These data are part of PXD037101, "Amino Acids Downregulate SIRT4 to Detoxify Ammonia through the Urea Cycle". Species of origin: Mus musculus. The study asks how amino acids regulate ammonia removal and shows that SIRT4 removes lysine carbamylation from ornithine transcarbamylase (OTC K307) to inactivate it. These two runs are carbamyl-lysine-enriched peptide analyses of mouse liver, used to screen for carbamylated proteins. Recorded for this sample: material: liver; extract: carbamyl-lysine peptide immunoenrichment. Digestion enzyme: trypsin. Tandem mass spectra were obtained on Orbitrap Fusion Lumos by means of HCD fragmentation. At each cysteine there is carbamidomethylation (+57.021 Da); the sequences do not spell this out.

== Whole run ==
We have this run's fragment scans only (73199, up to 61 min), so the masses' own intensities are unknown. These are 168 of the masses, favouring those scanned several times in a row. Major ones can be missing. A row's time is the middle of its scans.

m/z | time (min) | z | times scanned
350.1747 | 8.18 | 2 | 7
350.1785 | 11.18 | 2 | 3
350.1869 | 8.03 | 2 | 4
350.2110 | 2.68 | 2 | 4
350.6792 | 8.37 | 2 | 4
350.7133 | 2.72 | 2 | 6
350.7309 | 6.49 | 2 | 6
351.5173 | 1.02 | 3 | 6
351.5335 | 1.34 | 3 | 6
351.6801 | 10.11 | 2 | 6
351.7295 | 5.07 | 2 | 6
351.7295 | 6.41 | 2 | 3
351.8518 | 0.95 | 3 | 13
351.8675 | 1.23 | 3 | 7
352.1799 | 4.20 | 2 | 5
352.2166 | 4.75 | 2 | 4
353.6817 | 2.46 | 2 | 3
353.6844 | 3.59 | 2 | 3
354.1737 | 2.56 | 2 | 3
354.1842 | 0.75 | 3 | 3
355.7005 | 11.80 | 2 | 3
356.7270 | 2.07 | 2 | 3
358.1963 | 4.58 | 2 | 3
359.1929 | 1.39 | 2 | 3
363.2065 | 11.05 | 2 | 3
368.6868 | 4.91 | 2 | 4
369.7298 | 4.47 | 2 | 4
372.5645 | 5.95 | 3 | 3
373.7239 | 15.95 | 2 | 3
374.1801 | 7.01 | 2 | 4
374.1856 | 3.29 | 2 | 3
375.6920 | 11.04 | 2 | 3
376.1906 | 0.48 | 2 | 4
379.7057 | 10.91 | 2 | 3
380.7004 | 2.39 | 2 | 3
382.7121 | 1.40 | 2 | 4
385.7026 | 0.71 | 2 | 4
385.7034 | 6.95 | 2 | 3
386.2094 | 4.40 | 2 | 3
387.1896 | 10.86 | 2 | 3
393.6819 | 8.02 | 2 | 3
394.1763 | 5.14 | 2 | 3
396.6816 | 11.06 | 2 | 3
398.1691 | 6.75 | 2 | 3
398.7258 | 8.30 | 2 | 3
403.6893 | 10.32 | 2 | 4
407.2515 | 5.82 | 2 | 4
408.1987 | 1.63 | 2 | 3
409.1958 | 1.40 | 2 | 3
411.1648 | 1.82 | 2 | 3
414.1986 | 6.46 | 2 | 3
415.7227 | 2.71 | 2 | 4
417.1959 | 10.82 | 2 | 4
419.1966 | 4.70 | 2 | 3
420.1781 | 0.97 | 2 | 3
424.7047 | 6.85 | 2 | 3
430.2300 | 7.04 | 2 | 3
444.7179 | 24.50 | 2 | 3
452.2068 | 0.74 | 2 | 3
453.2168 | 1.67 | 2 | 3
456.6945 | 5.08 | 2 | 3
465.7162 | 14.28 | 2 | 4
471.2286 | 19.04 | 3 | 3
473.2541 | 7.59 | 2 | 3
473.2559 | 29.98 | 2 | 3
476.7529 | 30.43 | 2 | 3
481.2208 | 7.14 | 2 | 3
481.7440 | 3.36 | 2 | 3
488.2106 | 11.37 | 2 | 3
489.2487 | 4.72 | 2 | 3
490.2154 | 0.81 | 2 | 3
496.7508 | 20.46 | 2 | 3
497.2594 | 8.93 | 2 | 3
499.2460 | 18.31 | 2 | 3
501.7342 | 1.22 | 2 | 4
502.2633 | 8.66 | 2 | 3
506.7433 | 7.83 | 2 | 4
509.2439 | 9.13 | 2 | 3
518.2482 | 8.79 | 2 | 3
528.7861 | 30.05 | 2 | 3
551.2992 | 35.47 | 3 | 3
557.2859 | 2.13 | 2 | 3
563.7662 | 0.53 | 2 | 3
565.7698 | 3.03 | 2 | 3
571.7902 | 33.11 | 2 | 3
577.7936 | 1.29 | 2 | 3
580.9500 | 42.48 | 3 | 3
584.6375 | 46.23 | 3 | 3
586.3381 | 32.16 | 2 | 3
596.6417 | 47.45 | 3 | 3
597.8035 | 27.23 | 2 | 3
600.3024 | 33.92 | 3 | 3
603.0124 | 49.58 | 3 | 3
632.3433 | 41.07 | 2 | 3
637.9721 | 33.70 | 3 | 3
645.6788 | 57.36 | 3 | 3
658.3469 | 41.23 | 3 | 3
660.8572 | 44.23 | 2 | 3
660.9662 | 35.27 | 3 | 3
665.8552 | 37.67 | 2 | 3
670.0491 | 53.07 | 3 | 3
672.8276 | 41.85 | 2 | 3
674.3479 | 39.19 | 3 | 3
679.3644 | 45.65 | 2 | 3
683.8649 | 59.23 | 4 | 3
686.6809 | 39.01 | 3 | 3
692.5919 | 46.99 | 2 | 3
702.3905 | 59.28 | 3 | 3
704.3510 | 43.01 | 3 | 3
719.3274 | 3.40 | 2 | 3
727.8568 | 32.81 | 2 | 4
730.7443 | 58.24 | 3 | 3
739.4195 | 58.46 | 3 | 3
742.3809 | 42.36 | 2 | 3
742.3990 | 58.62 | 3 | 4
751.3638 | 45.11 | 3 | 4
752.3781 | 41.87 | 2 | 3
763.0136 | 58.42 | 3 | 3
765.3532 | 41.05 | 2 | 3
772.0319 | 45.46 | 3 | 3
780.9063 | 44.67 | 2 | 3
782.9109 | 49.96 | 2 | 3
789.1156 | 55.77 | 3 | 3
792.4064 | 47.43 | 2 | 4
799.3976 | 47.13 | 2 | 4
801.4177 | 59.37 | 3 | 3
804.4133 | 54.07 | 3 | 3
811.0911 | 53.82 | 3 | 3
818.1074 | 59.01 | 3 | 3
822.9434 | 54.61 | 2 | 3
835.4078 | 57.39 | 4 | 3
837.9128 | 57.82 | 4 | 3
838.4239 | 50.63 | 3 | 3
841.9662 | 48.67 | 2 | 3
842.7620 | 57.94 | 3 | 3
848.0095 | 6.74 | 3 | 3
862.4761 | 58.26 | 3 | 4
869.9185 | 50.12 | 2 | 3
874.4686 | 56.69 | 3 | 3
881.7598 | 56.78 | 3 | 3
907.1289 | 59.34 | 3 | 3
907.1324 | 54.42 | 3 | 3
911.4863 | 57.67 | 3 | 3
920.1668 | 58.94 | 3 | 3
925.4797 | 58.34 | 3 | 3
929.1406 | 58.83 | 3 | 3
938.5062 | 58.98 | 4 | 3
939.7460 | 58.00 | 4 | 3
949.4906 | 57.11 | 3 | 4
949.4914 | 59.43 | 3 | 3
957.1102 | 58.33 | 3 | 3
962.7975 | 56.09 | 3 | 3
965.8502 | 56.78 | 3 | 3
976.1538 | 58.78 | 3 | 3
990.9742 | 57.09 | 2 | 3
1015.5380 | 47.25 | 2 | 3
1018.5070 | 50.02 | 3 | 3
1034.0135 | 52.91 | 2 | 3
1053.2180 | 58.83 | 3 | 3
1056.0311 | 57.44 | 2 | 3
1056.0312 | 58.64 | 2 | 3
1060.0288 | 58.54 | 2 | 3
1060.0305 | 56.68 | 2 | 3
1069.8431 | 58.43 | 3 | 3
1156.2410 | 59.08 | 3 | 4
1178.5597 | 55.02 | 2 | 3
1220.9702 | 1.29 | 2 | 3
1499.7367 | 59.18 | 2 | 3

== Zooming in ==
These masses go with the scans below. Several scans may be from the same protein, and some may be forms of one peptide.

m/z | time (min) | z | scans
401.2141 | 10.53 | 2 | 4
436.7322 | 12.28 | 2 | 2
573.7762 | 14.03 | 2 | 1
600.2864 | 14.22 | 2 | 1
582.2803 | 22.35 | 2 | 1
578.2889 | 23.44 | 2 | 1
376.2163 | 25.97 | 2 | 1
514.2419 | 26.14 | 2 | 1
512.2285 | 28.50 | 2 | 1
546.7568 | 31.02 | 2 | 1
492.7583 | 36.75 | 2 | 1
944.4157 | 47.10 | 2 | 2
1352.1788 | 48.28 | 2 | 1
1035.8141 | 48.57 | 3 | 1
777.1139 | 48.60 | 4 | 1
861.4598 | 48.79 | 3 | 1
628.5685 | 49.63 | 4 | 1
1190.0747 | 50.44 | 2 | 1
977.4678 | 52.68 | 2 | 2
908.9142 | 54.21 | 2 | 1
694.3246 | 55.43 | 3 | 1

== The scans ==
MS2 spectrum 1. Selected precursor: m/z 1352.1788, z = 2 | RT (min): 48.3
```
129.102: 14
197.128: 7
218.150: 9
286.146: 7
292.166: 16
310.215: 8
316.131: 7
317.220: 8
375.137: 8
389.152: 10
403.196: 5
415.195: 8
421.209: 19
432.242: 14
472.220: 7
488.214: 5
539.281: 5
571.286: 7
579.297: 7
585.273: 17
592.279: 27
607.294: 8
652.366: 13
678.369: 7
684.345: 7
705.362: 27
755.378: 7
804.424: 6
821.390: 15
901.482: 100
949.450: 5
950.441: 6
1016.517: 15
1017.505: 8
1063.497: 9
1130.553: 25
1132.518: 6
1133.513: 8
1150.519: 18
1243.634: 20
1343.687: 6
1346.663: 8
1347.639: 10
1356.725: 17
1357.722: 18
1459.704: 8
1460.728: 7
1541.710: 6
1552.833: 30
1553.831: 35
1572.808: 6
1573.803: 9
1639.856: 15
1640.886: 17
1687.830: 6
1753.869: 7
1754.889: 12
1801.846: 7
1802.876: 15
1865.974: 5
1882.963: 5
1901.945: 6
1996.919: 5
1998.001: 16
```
Top hit: YKEWVDQNSPVLLNDPVLCDVAK via the M+1 peak
Certainty: highly likely
Alternatives: YKEWVDQNSPVLLN[Deamidated]DPVLCDVAK [less likely]
Source protein: Aldo-keto reductase family 1 member C13 (Akr1c13, Q8VC28)
Peaks accounted for (best match): [(129.102, "y1-H2O"), (197.128, "internal-PV"), (218.150, "y2"), (292.166, "b2"), (310.215, "internal-PVL"), (316.131, "internal-EW"), (317.220, "y3"), (389.152, "internal-LCD"), (403.196, "b3-H2O"), (415.195, "internal-EWV"), (421.209, "b3"), (432.242, "y4"), (579.297, "a4"), (585.273, "internal-PVLCD"), (592.279, "y5"), (607.294, "b4"), (652.366, "internal-PVLLND"), (684.345, "internal-PVLCDV"), (705.362, "y6"), (804.424, "y7"), (821.390, "b6"), (901.482, "y8"), (949.450, "b7"), (1016.517, "y9"), (1063.497, "b8"), (1130.553, "y10"), (1132.518, "b9-H2O"), (1133.513, "b9-H2O isotope"), (1150.519, "b9"), (1243.634, "y11"), (1346.663, "b11"), (1356.725, "y12"), (1357.722, "y12 isotope"), (1459.704, "b12"), (1552.833, "y14"), (1553.831, "y14 isotope"), (1572.808, "b13"), (1573.803, "b13 isotope"), (1639.856, "y15"), (1801.846, "b15"), (1998.001, "b17")]

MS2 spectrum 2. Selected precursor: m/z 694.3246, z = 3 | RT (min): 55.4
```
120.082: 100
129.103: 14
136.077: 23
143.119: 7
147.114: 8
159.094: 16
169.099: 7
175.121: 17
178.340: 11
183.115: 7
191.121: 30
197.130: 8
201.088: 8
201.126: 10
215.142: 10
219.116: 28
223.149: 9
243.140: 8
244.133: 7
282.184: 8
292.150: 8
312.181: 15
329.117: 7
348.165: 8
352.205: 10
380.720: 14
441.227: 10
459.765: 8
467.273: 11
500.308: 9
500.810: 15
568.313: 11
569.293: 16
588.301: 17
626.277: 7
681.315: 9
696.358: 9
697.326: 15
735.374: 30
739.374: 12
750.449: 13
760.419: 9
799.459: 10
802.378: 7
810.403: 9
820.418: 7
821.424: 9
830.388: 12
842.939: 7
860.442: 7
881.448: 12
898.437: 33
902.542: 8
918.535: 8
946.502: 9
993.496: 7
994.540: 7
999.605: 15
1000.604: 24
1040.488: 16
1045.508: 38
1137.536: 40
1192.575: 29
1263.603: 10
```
Top hit: FAELENNAFFYFFEHR
Certainty: almost certain
Alternatives: -
Source protein: Cholinesterase (Bche, Q03311)
Peaks accounted for: [(120.082, "F immonium"), (136.077, "Y immonium"), (175.121, "y1"), (191.121, "a2"), (219.116, "b2"), (312.181, "y2"), (348.165, "b3"), (441.227, "y3"), (588.301, "y4"), (735.374, "y5"), (802.378, "y12-NH3 2+"), (898.437, "y6"), (1045.508, "y7"), (1192.575, "y8"), (1263.603, "y9")]

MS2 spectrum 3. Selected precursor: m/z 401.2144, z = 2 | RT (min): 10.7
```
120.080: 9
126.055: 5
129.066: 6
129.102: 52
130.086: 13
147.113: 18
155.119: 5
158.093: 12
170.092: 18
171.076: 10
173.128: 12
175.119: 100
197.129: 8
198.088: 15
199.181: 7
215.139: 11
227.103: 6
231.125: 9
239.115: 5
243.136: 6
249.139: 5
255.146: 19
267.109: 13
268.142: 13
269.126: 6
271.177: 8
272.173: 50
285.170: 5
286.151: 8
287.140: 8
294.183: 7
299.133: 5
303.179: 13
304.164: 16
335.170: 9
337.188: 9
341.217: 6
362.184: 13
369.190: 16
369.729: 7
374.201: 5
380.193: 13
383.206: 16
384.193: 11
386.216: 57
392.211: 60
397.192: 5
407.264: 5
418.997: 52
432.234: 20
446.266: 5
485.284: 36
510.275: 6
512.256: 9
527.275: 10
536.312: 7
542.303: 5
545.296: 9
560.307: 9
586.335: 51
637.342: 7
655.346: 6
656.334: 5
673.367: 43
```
Top hit: QSTVNPR
Certainty: almost certain
Alternatives: -
Source protein: Elongator complex protein 2 (Elp2, Q91WG4)
Peaks accounted for: [(158.093, "y1-NH3"), (175.119, "y1"), (198.088, "b2-H2O"), (255.146, "y2-NH3"), (272.173, "y2"), (299.133, "b3-H2O"), (337.188, "y6 2+"), (369.190, "y3-NH3"), (386.216, "y3"), (392.211, "prec-H2O 2+"), (485.284, "y4"), (512.256, "b5-H2O"), (586.335, "y5"), (655.346, "y6-H2O"), (656.334, "y6-NH3"), (673.367, "y6")]

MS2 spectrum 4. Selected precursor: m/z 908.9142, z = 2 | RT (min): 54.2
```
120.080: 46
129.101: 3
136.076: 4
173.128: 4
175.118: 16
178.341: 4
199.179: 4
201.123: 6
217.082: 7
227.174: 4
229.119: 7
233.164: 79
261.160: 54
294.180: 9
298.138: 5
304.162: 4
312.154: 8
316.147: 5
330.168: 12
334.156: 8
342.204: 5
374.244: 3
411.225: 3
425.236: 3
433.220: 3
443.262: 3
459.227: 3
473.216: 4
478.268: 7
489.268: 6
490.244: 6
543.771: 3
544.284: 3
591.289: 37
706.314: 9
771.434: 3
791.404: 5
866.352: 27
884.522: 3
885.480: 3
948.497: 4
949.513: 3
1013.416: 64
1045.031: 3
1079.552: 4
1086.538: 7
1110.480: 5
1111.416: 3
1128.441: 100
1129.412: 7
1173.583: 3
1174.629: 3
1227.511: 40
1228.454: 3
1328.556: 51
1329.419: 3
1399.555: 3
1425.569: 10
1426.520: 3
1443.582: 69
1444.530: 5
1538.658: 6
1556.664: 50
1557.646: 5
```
Top hit: FLLDTVDFCDTWER
Certainty: almost certain
Alternatives: -
Source protein: a variant or close relative of Aldo-keto reductase family 1 member C13 (Akr1c13, Q8VC28)
Peaks accounted for: [(120.080, "F immonium"), (173.128, "internal-TV-CO"), (175.118, "y1"), (199.179, "internal-LL-CO"), (201.123, "internal-TV"), (217.082, "internal-DT"), (227.174, "internal-LL"), (229.119, "internal-LD"), (233.164, "a2"), (261.160, "b2"), (304.162, "y2"), (312.154, "internal-LDT-H2O"), (330.168, "internal-LDT"), (342.204, "internal-LLD"), (374.244, "b3"), (473.216, "y3-NH3"), (489.268, "b4"), (490.244, "y3"), (591.289, "y4"), (706.314, "y5"), (866.352, "y6"), (1013.416, "y7"), (1111.416, "y8-NH3"), (1128.441, "y8"), (1227.511, "y9"), (1328.556, "y10"), (1425.569, "y11-H2O"), (1443.582, "y11"), (1538.658, "y12-H2O"), (1556.664, "y12")]

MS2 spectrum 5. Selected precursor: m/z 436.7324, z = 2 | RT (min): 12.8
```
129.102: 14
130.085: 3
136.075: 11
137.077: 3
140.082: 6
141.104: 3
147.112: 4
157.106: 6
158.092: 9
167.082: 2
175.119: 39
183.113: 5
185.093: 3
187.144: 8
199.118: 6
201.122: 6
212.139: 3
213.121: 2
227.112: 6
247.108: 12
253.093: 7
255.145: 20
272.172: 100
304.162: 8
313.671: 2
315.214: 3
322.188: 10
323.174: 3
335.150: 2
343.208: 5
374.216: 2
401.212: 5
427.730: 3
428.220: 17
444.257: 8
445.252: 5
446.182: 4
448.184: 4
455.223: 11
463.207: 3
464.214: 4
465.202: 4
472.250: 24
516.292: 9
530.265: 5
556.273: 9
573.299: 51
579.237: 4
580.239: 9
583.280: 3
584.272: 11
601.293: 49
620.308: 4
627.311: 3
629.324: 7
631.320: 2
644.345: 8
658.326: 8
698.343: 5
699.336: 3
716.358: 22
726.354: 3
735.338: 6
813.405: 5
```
Top hit: RSVEEPR
Certainty: almost certain
Alternatives: -
Source protein: Acetyl-coenzyme A synthetase, cytoplasmic (Acss2, Q9QXG4)
Peaks accounted for: [(158.092, "y1-NH3"), (175.119, "y1"), (227.112, "b2-NH3"), (255.145, "y2-NH3"), (272.172, "y2"), (315.214, "a3"), (343.208, "b3"), (401.212, "y3"), (427.730, "prec-H2O 2+"), (428.220, "prec-NH3 2+"), (444.257, "a4"), (455.223, "b4-NH3"), (472.250, "b4"), (573.299, "a5"), (583.280, "b5-H2O"), (584.272, "b5-NH3"), (601.293, "b5"), (629.324, "y5"), (698.343, "b6"), (699.336, "y6-NH3"), (716.358, "y6")]

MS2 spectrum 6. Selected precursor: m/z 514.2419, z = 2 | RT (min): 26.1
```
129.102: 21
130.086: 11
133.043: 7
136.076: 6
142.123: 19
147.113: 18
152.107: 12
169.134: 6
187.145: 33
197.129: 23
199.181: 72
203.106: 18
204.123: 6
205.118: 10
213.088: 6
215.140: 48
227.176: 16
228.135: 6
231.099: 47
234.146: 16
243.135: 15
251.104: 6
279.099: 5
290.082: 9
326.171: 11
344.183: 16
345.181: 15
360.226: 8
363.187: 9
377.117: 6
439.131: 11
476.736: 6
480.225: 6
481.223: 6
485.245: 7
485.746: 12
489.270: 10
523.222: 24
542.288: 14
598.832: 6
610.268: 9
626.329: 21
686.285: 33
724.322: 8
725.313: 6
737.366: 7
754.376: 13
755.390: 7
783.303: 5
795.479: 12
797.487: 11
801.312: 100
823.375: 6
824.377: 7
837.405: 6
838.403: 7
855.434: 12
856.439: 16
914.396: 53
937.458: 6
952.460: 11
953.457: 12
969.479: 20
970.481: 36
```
Top hit: LLDYCESK
Certainty: almost certain
Alternatives: -
Source protein: Aldo-keto reductase family 1 member C13 (Akr1c13, Q8VC28)
Peaks accounted for: [(129.102, "y1-H2O"), (130.086, "y1-NH3"), (133.043, "C(cam) immonium"), (136.076, "Y immonium"), (147.113, "y1"), (199.181, "a2"), (227.176, "b2"), (234.146, "y2"), (345.181, "y3-H2O"), (363.187, "y3"), (377.117, "internal-CES"), (439.131, "internal-DYC"), (523.222, "y4"), (686.285, "y5"), (783.303, "y6-H2O"), (801.312, "y6"), (914.396, "y7")]
Another precursor seems to contribute: LTEIINTQHENVK (3+), giving b2 215.140, b3 344.183, y3 360.226, y4 489.270, y5 626.329, y7 855.434, y8 969.479

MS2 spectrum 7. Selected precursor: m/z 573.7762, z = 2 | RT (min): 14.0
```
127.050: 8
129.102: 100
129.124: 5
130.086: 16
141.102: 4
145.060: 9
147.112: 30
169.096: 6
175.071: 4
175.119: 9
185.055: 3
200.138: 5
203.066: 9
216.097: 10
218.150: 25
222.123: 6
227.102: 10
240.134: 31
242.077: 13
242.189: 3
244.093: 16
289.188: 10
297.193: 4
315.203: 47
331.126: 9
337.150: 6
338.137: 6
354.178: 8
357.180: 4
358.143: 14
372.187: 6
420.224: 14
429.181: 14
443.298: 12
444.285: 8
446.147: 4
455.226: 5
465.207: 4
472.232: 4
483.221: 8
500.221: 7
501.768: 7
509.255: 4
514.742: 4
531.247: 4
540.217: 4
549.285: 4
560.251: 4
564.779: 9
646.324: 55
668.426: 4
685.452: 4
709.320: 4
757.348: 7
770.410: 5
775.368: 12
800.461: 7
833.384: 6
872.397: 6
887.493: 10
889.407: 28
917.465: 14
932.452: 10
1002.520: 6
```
Top hit: EKNEPEMAAK
Certainty: almost certain
Alternatives: -
Source protein: Alpha-2-macroglobulin receptor-associated protein (Lrpap1, P55302)
Peaks accounted for: [(129.102, "y1-H2O"), (130.086, "y1-NH3"), (147.112, "y1"), (200.138, "y2-H2O"), (218.150, "y2"), (240.134, "b2-H2O"), (289.188, "y3"), (354.178, "b3-H2O"), (358.143, "internal-PEM"), (372.187, "b3"), (420.224, "y4"), (429.181, "internal-PEMA"), (465.207, "b8 2+"), (483.221, "b4-H2O"), (500.221, "internal-PEMAA"), (509.255, "y9 2+"), (564.779, "prec-H2O 2+"), (646.324, "y6"), (709.320, "b6-H2O"), (757.348, "y7-H2O"), (775.368, "y7"), (889.407, "y8")]

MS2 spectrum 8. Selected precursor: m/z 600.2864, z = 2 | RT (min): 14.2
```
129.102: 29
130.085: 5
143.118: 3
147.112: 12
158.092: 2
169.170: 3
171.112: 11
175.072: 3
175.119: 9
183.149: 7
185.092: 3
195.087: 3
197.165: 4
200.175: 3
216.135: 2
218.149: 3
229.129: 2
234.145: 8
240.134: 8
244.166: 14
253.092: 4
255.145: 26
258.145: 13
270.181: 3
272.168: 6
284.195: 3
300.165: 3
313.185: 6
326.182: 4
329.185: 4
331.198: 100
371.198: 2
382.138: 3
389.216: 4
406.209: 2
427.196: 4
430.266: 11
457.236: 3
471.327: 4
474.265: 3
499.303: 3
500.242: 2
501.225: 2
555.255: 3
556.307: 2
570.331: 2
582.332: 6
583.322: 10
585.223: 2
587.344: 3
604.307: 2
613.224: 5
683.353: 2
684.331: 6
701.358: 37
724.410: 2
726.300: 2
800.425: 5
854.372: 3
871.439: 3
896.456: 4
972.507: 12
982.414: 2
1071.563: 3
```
Top hit: DSTGDHIQQAK
Certainty: highly likely
Alternatives: -
Source protein: V-set and immunoglobulin domain containing 4 (Vsig4, F6TUL9)
Peaks accounted for: [(129.102, "y1-H2O"), (130.085, "y1-NH3"), (147.112, "y1"), (175.072, "a2"), (218.149, "y2"), (329.185, "y3-NH3"), (457.236, "y4-NH3"), (474.265, "y4"), (570.331, "y5-NH3"), (585.223, "a6"), (587.344, "y5"), (613.224, "b6"), (724.410, "y6"), (726.300, "b7"), (854.372, "b8"), (896.456, "y8"), (982.414, "b9")]

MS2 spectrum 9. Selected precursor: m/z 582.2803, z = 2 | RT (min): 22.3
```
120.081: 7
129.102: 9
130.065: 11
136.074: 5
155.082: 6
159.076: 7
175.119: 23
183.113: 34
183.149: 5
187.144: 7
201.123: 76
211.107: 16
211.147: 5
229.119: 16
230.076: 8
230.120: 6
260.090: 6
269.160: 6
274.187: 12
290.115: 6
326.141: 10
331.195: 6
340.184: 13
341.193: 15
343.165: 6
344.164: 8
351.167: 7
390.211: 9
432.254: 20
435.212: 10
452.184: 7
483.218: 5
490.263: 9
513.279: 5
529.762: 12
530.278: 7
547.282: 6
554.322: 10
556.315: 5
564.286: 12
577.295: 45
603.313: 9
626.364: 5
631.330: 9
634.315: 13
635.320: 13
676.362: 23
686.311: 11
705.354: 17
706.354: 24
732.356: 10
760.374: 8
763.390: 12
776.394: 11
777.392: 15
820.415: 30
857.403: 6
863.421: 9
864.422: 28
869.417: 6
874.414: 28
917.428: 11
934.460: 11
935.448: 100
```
Top hit: EVDGSVSSEVR
Certainty: almost certain
Alternatives: -
Source protein: Lipolysis-stimulated lipoprotein receptor (Lsr, Q99KG5)
Peaks accounted for: [(175.119, "y1"), (201.123, "a2"), (211.107, "b2-H2O"), (229.119, "b2"), (230.120, "b2 isotope"), (260.090, "internal-DGS"), (274.187, "y2"), (490.263, "y4"), (577.295, "y5"), (676.362, "y6"), (763.390, "y7"), (820.415, "y8"), (917.428, "y9-H2O"), (935.448, "y9")]

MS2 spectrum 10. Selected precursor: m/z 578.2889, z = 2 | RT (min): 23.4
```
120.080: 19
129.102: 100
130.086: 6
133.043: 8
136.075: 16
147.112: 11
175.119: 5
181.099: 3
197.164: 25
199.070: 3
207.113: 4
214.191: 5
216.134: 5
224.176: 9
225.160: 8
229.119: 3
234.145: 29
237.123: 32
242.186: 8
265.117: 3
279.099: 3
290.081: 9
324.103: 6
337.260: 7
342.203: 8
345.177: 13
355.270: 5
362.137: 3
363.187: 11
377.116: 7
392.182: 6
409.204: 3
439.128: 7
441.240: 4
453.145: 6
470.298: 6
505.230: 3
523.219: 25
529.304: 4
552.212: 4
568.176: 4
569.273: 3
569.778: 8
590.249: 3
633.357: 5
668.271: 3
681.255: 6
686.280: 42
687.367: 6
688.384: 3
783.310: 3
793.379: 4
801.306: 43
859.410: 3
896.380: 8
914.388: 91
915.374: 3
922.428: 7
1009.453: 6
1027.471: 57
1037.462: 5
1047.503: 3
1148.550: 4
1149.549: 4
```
Compared with scan 6, this peptide measures about 128.09 Da heavier. Shared peaks include that scan's y1, y2, y3, y4, y5, y6 and y7. Moved by the same mass: scan 6's b2 to 355.270 (b3 here).
Top hit: KLLDYCESK
Certainty: almost certain
Alternatives: -
Source protein: Aldo-keto reductase family 1 member C13 (Akr1c13, Q8VC28)
Peaks accounted for: [(129.102, "y1-H2O"), (130.086, "y1-NH3"), (133.043, "C(cam) immonium"), (136.075, "Y immonium"), (147.112, "y1"), (214.191, "a2"), (216.134, "y2-H2O"), (224.176, "b2-H2O"), (225.160, "b2-NH3"), (229.119, "internal-LD"), (234.145, "y2"), (242.186, "b2"), (279.099, "internal-DY"), (290.081, "internal-CE"), (324.103, "internal-YC"), (337.260, "b3-H2O"), (342.203, "internal-LLD"), (345.177, "y3-H2O"), (355.270, "b3"), (363.187, "y3"), (392.182, "internal-LDY"), (439.128, "internal-DYC"), (453.145, "internal-YCE"), (470.298, "b4"), (505.230, "b8 2+"), (523.219, "y4"), (552.212, "internal-LDYC"), (569.273, "prec-H2O 2+"), (569.778, "prec-NH3 2+"), (633.357, "b5"), (668.271, "y5-H2O"), (686.280, "y5"), (783.310, "y6-H2O"), (793.379, "b6"), (801.306, "y6"), (896.380, "y7-H2O"), (914.388, "y7"), (922.428, "b7"), (1009.453, "b8"), (1027.471, "y8")]

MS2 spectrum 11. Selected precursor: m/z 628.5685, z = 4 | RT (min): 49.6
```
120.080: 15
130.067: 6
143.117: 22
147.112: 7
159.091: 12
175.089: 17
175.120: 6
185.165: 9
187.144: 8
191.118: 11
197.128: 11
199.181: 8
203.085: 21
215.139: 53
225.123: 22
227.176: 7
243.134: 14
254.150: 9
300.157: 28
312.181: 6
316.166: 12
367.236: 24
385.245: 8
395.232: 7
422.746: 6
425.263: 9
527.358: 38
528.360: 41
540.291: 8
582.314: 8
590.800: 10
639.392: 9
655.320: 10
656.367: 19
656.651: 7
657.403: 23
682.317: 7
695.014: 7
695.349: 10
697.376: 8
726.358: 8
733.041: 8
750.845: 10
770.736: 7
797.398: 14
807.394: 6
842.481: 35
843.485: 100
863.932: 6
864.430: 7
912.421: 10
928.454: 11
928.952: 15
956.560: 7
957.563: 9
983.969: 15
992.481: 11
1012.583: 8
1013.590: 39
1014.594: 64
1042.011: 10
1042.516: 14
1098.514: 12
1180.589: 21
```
Top hit: MALLVQELLHHQWDAADDIHR
Certainty: almost certain
Alternatives: -
Source protein: Steroid receptor RNA activator 1 (Sra1, Q80VJ2)
Peaks accounted for: [(159.091, "W immonium"), (175.089, "a2"), (175.120, "y1"), (203.085, "b2"), (312.181, "y2"), (316.166, "b3"), (425.263, "y3"), (540.291, "y4"), (655.320, "y5"), (682.317, "y11 2+"), (695.014, "y17 3+"), (695.349, "y17 3+ isotope"), (726.358, "y6"), (750.845, "y12 2+"), (797.398, "y7"), (807.394, "y13 2+"), (863.932, "y14 2+"), (864.430, "y14 2+ isotope"), (912.421, "y8"), (928.454, "y15 2+"), (928.952, "y15 2+ isotope"), (983.969, "y16-NH3 2+"), (992.481, "y16 2+"), (1042.011, "y17 2+"), (1042.516, "y17 2+ isotope"), (1098.514, "y9")]
Another precursor seems to contribute: ELGIWEPLAVK (2+), giving y1 147.112, b2 243.134, b3 300.157, y5 527.358, y7 842.481, y9 1012.583

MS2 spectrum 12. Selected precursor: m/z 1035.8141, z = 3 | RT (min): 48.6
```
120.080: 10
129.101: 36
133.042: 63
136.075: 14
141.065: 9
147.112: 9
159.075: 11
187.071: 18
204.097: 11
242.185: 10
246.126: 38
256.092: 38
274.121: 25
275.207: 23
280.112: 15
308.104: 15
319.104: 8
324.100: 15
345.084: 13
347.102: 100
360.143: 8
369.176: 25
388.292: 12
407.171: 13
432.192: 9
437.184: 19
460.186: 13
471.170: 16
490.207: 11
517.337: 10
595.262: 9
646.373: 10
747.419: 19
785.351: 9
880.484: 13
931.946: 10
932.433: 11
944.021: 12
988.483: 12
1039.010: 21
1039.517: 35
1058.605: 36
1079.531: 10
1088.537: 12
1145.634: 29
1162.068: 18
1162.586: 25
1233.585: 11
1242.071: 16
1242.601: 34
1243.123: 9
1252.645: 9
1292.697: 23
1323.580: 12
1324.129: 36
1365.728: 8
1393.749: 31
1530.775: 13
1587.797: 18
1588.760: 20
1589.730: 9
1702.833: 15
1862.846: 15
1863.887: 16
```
Top hit: GECLYCFVTLCDGHTFSPTLTEELKK
Certainty: almost certain
Alternatives: -
Source protein: Acetyl-coenzyme A synthetase, cytoplasmic (Acss2, Q9QXG4)
Peaks accounted for: [(120.080, "F immonium"), (129.101, "y1-H2O"), (133.042, "C(cam) immonium"), (136.075, "Y immonium"), (147.112, "y1"), (159.075, "a2"), (187.071, "b2"), (242.185, "internal-LK"), (246.126, "internal-CL-CO"), (274.121, "internal-CL"), (275.207, "y2"), (280.112, "internal-CF-CO"), (308.104, "internal-CF"), (319.104, "a3"), (324.100, "internal-YC"), (347.102, "b3"), (388.292, "y3"), (407.171, "internal-CFV"), (437.184, "internal-CLY"), (460.186, "b4"), (471.170, "internal-YCF"), (517.337, "y4"), (646.373, "y5"), (747.419, "y6"), (931.946, "y16 2+"), (988.483, "y17 2+"), (1039.010, "y18 2+"), (1039.517, "y18 2+ isotope"), (1058.605, "y9"), (1079.531, "y19-H2O 2+"), (1088.537, "y19 2+"), (1145.634, "y10"), (1162.068, "y20 2+"), (1233.585, "y21-NH3 2+"), (1242.071, "y21 2+"), (1292.697, "y11"), (1393.749, "y12"), (1587.797, "y14"), (1702.833, "y15")]

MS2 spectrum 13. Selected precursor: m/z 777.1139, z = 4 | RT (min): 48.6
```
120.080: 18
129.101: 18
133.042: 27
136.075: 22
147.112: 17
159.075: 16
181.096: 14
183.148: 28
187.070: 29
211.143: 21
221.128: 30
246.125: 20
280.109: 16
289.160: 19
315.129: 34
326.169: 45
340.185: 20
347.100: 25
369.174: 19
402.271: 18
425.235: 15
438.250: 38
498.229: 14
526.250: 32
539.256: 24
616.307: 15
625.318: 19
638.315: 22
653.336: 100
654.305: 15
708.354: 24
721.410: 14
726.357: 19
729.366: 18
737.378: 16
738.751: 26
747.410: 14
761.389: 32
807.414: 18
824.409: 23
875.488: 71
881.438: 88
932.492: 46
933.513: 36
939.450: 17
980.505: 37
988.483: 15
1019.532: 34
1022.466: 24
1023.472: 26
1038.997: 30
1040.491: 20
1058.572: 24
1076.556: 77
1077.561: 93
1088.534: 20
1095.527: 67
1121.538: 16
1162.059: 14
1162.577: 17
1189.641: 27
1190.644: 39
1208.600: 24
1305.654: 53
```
The same neutral mass as scan 12, at another charge and at about the same time. The peaks in common include scan 12's b2, b3, y1, y6, y17 2+, y18 2+, y19 2+ and y20 2+.
Top hit: GECLYCFVTLCDGHTFSPTLTEELKK
Certainty: highly likely
Alternatives: -
Source protein: Acetyl-coenzyme A synthetase, cytoplasmic (Acss2, Q9QXG4)
Peaks accounted for: [(120.080, "F immonium"), (129.101, "y1-H2O"), (133.042, "C(cam) immonium"), (136.075, "Y immonium"), (147.112, "y1"), (159.075, "a2"), (187.070, "b2"), (347.100, "b3"), (747.410, "y6"), (988.483, "y17 2+"), (1038.997, "y18 2+"), (1088.534, "y19 2+"), (1162.059, "y20 2+")]

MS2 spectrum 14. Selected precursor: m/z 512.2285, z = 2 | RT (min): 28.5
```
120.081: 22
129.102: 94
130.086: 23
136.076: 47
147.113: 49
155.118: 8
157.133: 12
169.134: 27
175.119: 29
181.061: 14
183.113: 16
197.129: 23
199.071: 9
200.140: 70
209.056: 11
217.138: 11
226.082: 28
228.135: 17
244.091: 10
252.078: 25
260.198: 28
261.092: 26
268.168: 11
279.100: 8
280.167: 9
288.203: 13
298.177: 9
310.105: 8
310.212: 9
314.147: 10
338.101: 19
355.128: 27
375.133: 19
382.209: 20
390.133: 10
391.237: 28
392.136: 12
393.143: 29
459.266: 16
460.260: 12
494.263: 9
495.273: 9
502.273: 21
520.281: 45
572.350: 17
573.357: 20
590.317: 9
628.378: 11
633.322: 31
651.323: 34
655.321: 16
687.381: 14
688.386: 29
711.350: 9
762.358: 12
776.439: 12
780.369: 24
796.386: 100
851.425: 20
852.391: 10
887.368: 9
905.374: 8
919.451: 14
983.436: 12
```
Top hit: ENEMEMIK
Certainty: almost certain
Alternatives: -
Source protein: Cholinesterase (Bche, Q03311)
Peaks accounted for: [(129.102, "y1-H2O"), (130.086, "y1-NH3"), (147.113, "y1"), (226.082, "b2-H2O"), (244.091, "b2"), (260.198, "y2"), (355.128, "b3-H2O"), (375.133, "internal-NEM"), (390.133, "internal-EME"), (391.237, "y3"), (502.273, "y4-H2O"), (520.281, "y4"), (633.322, "y5-H2O"), (651.323, "y5"), (762.358, "y6-H2O"), (780.369, "y6")]

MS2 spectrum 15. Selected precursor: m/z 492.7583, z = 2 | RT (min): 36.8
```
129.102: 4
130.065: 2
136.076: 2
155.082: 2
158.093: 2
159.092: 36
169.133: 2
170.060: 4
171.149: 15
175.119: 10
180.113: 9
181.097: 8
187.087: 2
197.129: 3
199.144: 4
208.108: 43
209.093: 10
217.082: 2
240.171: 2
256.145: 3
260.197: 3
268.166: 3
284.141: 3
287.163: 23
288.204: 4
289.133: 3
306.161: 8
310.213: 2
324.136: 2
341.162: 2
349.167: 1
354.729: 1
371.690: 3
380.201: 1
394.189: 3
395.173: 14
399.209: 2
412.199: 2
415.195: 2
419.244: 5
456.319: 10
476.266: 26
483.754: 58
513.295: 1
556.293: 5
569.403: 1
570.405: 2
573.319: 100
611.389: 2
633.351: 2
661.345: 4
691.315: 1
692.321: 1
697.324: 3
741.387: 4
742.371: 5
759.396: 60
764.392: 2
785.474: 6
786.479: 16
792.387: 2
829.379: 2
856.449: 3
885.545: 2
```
Top hit: QPWPGIMR
Certainty: almost certain
Alternatives: -
Source protein: Acetyl-coenzyme A synthetase, cytoplasmic (Acss2, Q9QXG4)
Peaks accounted for: [(155.082, "internal-PG"), (158.093, "y1-NH3"), (159.092, "W immonium"), (175.119, "y1"), (208.108, "b2-H2O"), (209.093, "b2-NH3"), (256.145, "internal-PW-CO"), (268.166, "internal-PGI"), (284.141, "internal-PW"), (287.163, "y5 2+"), (289.133, "y2-NH3"), (306.161, "y2"), (341.162, "internal-WPG"), (371.690, "y6-NH3 2+"), (380.201, "y6 2+"), (394.189, "b3-H2O"), (395.173, "b3-NH3"), (399.209, "internal-PGIM"), (412.199, "b3"), (419.244, "y3"), (476.266, "y4"), (483.754, "prec-H2O 2+"), (556.293, "y5-NH3"), (573.319, "y5"), (661.345, "b6-H2O"), (742.371, "y6-NH3"), (759.396, "y6"), (792.387, "b7-H2O"), (856.449, "y7")]

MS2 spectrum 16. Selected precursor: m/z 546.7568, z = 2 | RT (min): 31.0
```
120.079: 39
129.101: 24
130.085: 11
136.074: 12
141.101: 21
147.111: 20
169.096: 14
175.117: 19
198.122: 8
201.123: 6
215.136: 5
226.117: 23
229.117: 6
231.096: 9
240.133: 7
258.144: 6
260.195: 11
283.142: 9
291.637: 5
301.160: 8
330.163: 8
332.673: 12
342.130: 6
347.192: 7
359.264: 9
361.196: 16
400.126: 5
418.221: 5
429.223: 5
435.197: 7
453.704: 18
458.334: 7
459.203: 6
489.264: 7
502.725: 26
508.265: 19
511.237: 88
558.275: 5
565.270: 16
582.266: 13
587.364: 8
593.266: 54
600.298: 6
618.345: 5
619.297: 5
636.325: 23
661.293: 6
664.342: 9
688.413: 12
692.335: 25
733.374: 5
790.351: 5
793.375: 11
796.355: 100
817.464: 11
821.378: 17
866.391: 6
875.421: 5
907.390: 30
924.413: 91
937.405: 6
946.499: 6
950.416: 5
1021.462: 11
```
Top hit: APQCQFWR
Certainty: almost certain
Alternatives: -
Source protein: Cholinesterase (Bche, Q03311)
Peaks accounted for: [(120.079, "F immonium"), (141.101, "a2"), (169.096, "b2"), (175.117, "y1"), (198.122, "internal-PQ-CO"), (226.117, "internal-PQ"), (361.196, "y2"), (502.725, "y7-NH3 2+"), (508.265, "y3"), (511.237, "y7 2+"), (619.297, "y4-NH3"), (636.325, "y4"), (796.355, "y5"), (907.390, "y6-NH3"), (924.413, "y6"), (1021.462, "y7")]

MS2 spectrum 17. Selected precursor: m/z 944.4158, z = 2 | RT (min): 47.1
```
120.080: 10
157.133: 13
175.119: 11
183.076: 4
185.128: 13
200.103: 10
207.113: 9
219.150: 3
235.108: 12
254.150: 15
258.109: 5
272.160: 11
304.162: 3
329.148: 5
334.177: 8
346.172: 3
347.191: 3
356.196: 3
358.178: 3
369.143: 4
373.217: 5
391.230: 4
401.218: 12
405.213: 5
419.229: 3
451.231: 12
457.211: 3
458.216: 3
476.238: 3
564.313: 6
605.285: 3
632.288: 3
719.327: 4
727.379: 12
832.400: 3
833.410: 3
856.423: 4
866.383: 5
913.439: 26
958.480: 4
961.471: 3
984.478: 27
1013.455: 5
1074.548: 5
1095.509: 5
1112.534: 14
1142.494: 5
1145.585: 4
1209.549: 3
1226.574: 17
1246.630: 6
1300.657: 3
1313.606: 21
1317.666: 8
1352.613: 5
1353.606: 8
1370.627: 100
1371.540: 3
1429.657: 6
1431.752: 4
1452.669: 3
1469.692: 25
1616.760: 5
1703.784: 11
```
Top hit: MTPESSLEFFSPEACR
Certainty: highly likely
Alternatives: -
Source protein: Scavenger receptor class B member 1 (Scarb1, Q61009)
Peaks accounted for: [(120.080, "F immonium"), (175.119, "y1"), (632.288, "y5"), (719.327, "y6"), (866.383, "y7"), (1013.455, "y8"), (1142.494, "y9"), (1353.606, "b12"), (1429.657, "y12")]

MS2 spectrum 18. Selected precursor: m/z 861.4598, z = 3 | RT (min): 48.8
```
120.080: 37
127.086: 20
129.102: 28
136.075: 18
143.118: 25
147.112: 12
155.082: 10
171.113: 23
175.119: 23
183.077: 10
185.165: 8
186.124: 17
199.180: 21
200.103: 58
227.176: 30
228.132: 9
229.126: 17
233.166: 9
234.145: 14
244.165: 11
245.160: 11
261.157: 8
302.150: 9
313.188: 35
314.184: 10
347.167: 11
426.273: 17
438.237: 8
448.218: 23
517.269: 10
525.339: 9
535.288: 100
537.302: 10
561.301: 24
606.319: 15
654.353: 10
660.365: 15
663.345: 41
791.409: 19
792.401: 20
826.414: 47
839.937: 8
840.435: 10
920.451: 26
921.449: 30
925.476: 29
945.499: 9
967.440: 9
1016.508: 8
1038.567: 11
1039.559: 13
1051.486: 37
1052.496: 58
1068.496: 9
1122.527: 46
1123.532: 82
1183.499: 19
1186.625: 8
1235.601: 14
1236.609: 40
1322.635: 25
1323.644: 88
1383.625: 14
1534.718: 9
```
Top hit: AQILVGVNKDEGTAFLVYGAPGFSK via the M+1 peak
Certainty: highly likely
Alternatives: -
Source protein: Cholinesterase (Bche, Q03311)
Peaks accounted for: [(120.080, "F immonium"), (129.102, "y1-H2O"), (136.075, "Y immonium"), (147.112, "y1"), (183.077, "b2-NH3"), (200.103, "b2"), (234.145, "y2"), (302.150, "internal-PGF"), (313.188, "b3"), (426.273, "b4"), (438.237, "y4"), (525.339, "b5"), (535.288, "y5"), (606.319, "y6"), (654.353, "b13-H2O 2+"), (663.345, "y7"), (826.414, "y8"), (925.476, "y9"), (1038.567, "y10")]

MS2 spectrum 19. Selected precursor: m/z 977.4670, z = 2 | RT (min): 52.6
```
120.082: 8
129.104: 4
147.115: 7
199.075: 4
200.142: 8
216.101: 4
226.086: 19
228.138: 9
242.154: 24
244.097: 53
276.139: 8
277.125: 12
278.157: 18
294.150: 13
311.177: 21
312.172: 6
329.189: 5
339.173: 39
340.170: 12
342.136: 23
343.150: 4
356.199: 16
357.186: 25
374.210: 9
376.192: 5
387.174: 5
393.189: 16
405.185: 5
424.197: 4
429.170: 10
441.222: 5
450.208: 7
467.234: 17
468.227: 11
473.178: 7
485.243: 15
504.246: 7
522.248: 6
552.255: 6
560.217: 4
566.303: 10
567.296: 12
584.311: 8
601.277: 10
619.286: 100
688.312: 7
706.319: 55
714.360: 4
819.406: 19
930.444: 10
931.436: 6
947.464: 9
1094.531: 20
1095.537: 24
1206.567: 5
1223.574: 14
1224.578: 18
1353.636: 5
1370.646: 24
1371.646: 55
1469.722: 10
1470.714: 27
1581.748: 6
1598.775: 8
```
Top hit: ENLQVFEFQLSPEDMK
Certainty: almost certain
Alternatives: -
Source protein: a variant or close relative of Aldo-keto reductase family 1 member C13 (Akr1c13, Q8VC28)
Peaks accounted for: [(120.082, "F immonium"), (129.104, "y1-H2O"), (147.115, "y1"), (200.142, "internal-NL-CO"), (216.101, "a2"), (226.086, "b2-H2O"), (228.138, "internal-NL"), (242.154, "internal-LQ"), (244.097, "b2"), (276.139, "internal-FQ"), (277.125, "internal-FE"), (278.157, "y2"), (329.189, "a3"), (339.173, "b3-H2O"), (342.136, "internal-PED"), (356.199, "internal-NLQ"), (357.186, "b3"), (376.192, "internal-VFE"), (387.174, "internal-EFQ-H2O"), (393.189, "y3"), (405.185, "internal-EFQ"), (424.197, "internal-FEF"), (429.170, "internal-SPED"), (467.234, "b4-H2O"), (473.178, "internal-PEDM"), (485.243, "b4"), (552.255, "internal-FEFQ"), (566.303, "b5-H2O"), (584.311, "b5"), (601.277, "y5-H2O"), (619.286, "y5"), (688.312, "y6-H2O"), (706.319, "y6"), (714.360, "b6-NH3"), (819.406, "y7"), (930.444, "y8-NH3"), (947.464, "y8"), (1094.531, "y9"), (1095.537, "y9 isotope"), (1206.567, "y10-NH3"), (1223.574, "y10"), (1224.578, "y10 isotope"), (1353.636, "y11-NH3"), (1370.646, "y11"), (1469.722, "y12")]

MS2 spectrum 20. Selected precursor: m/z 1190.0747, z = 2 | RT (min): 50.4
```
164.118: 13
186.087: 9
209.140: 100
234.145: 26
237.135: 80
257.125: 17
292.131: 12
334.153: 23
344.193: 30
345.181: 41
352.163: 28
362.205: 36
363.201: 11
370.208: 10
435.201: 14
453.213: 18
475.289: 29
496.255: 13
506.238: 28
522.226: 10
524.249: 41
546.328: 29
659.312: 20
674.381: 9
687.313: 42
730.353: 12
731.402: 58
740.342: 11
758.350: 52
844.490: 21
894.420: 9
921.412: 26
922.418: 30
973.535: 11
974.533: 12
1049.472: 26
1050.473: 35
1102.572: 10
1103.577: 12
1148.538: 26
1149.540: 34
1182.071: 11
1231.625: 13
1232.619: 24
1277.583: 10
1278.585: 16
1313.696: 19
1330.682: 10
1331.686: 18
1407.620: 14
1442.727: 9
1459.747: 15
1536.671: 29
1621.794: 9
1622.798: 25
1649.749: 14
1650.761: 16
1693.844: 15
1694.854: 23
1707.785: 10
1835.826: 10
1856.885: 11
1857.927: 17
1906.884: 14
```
Top hit: HVDTAYAYQVEEEIGQAIQSK
Certainty: almost certain
Alternatives: -
Source protein: Aldo-keto reductase family 1 member C13 (Akr1c13, Q8VC28)
Peaks accounted for: [(186.087, "internal-GQ"), (209.140, "a2"), (234.145, "y2"), (237.135, "b2"), (257.125, "internal-GQA"), (292.131, "internal-YQ"), (334.153, "b3-H2O"), (344.193, "y3-H2O"), (345.181, "y3-NH3"), (352.163, "b3"), (362.205, "y3"), (370.208, "internal-IGQA"), (435.201, "b4-H2O"), (453.213, "b4"), (475.289, "y4"), (496.255, "a5"), (506.238, "b5-H2O"), (524.249, "b5"), (546.328, "y5"), (659.312, "a6"), (674.381, "y6"), (687.313, "b6"), (730.353, "a7"), (731.402, "y7"), (740.342, "b7-H2O"), (758.350, "b7"), (844.490, "y8"), (921.412, "b8"), (922.418, "b8 isotope"), (973.535, "y9"), (974.533, "y9 isotope"), (1049.472, "b9"), (1102.572, "y10"), (1103.577, "y10 isotope"), (1148.538, "b10"), (1149.540, "b10 isotope"), (1231.625, "y11"), (1277.583, "b11"), (1330.682, "y12"), (1621.794, "y14")]

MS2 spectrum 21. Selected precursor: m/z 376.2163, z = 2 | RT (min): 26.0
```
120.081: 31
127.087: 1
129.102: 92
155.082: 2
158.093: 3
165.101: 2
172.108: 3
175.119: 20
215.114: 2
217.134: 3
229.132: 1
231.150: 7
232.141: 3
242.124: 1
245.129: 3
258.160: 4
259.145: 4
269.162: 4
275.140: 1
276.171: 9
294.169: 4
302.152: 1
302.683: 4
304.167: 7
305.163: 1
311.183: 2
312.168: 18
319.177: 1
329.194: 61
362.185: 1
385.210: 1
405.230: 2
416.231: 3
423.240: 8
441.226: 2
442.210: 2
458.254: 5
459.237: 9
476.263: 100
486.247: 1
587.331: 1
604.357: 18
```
Top hit: unidentified

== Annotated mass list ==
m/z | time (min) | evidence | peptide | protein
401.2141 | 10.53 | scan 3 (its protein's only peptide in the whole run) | QSTVNPR | Elp2 (rests on one peptide)
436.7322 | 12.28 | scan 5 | RSVEEPR | Acss2
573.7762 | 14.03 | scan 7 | EKNEPEMAAK | Lrpap1
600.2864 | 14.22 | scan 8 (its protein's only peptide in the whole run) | DSTGDHIQQAK | Vsig4 (rests on one peptide)
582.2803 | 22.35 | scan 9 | EVDGSVSSEVR | Lsr
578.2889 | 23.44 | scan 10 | KLLDYCESK | Akr1c13
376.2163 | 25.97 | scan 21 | not assigned | -
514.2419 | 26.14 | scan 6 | LLDYCESK | Akr1c13
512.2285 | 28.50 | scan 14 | ENEMEMIK | Bche
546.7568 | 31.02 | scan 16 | APQCQFWR | Bche
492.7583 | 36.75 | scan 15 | QPWPGIMR | Acss2
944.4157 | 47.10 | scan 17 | MTPESSLEFFSPEACR | Scarb1
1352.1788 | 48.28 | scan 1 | YKEWVDQNSPVLLNDPVLCDVAK via the M+1 peak | Akr1c13
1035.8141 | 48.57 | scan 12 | GECLYCFVTLCDGHTFSPTLTEELKK | Acss2
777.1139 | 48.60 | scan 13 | GECLYCFVTLCDGHTFSPTLTEELKK | Acss2
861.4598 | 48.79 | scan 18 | AQILVGVNKDEGTAFLVYGAPGFSK via the M+1 peak | Bche
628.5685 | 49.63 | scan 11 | MALLVQELLHHQWDAADDIHR | Sra1
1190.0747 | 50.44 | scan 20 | HVDTAYAYQVEEEIGQAIQSK | Akr1c13
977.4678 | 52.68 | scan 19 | ENLQVFEFQLSPEDMK | a variant or close relative of Akr1c13
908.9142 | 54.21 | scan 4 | FLLDTVDFCDTWER | a variant or close relative of Akr1c13
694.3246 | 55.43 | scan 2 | FAELENNAFFYFFEHR | Bche

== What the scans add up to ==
- Scans 1, 4, 6, 10, 19 and 20: 6 peptides of Aldo-keto reductase family 1 member C13 (Akr1c13, Q8VC28) or of its close relatives.
- Scans 2, 14, 16 and 18: 4 peptides of Cholinesterase (Bche, Q03311). These scans cover residues 284-291, 344-368, 438-453 and 545-552 of its 603 residues.
- Scans 5, 12, 13 and 15: 3 peptides of Acetyl-coenzyme A synthetase, cytoplasmic (Acss2, Q9QXG4). These scans cover residues 53-59, 520-527 and 608-633 of its 701 residues.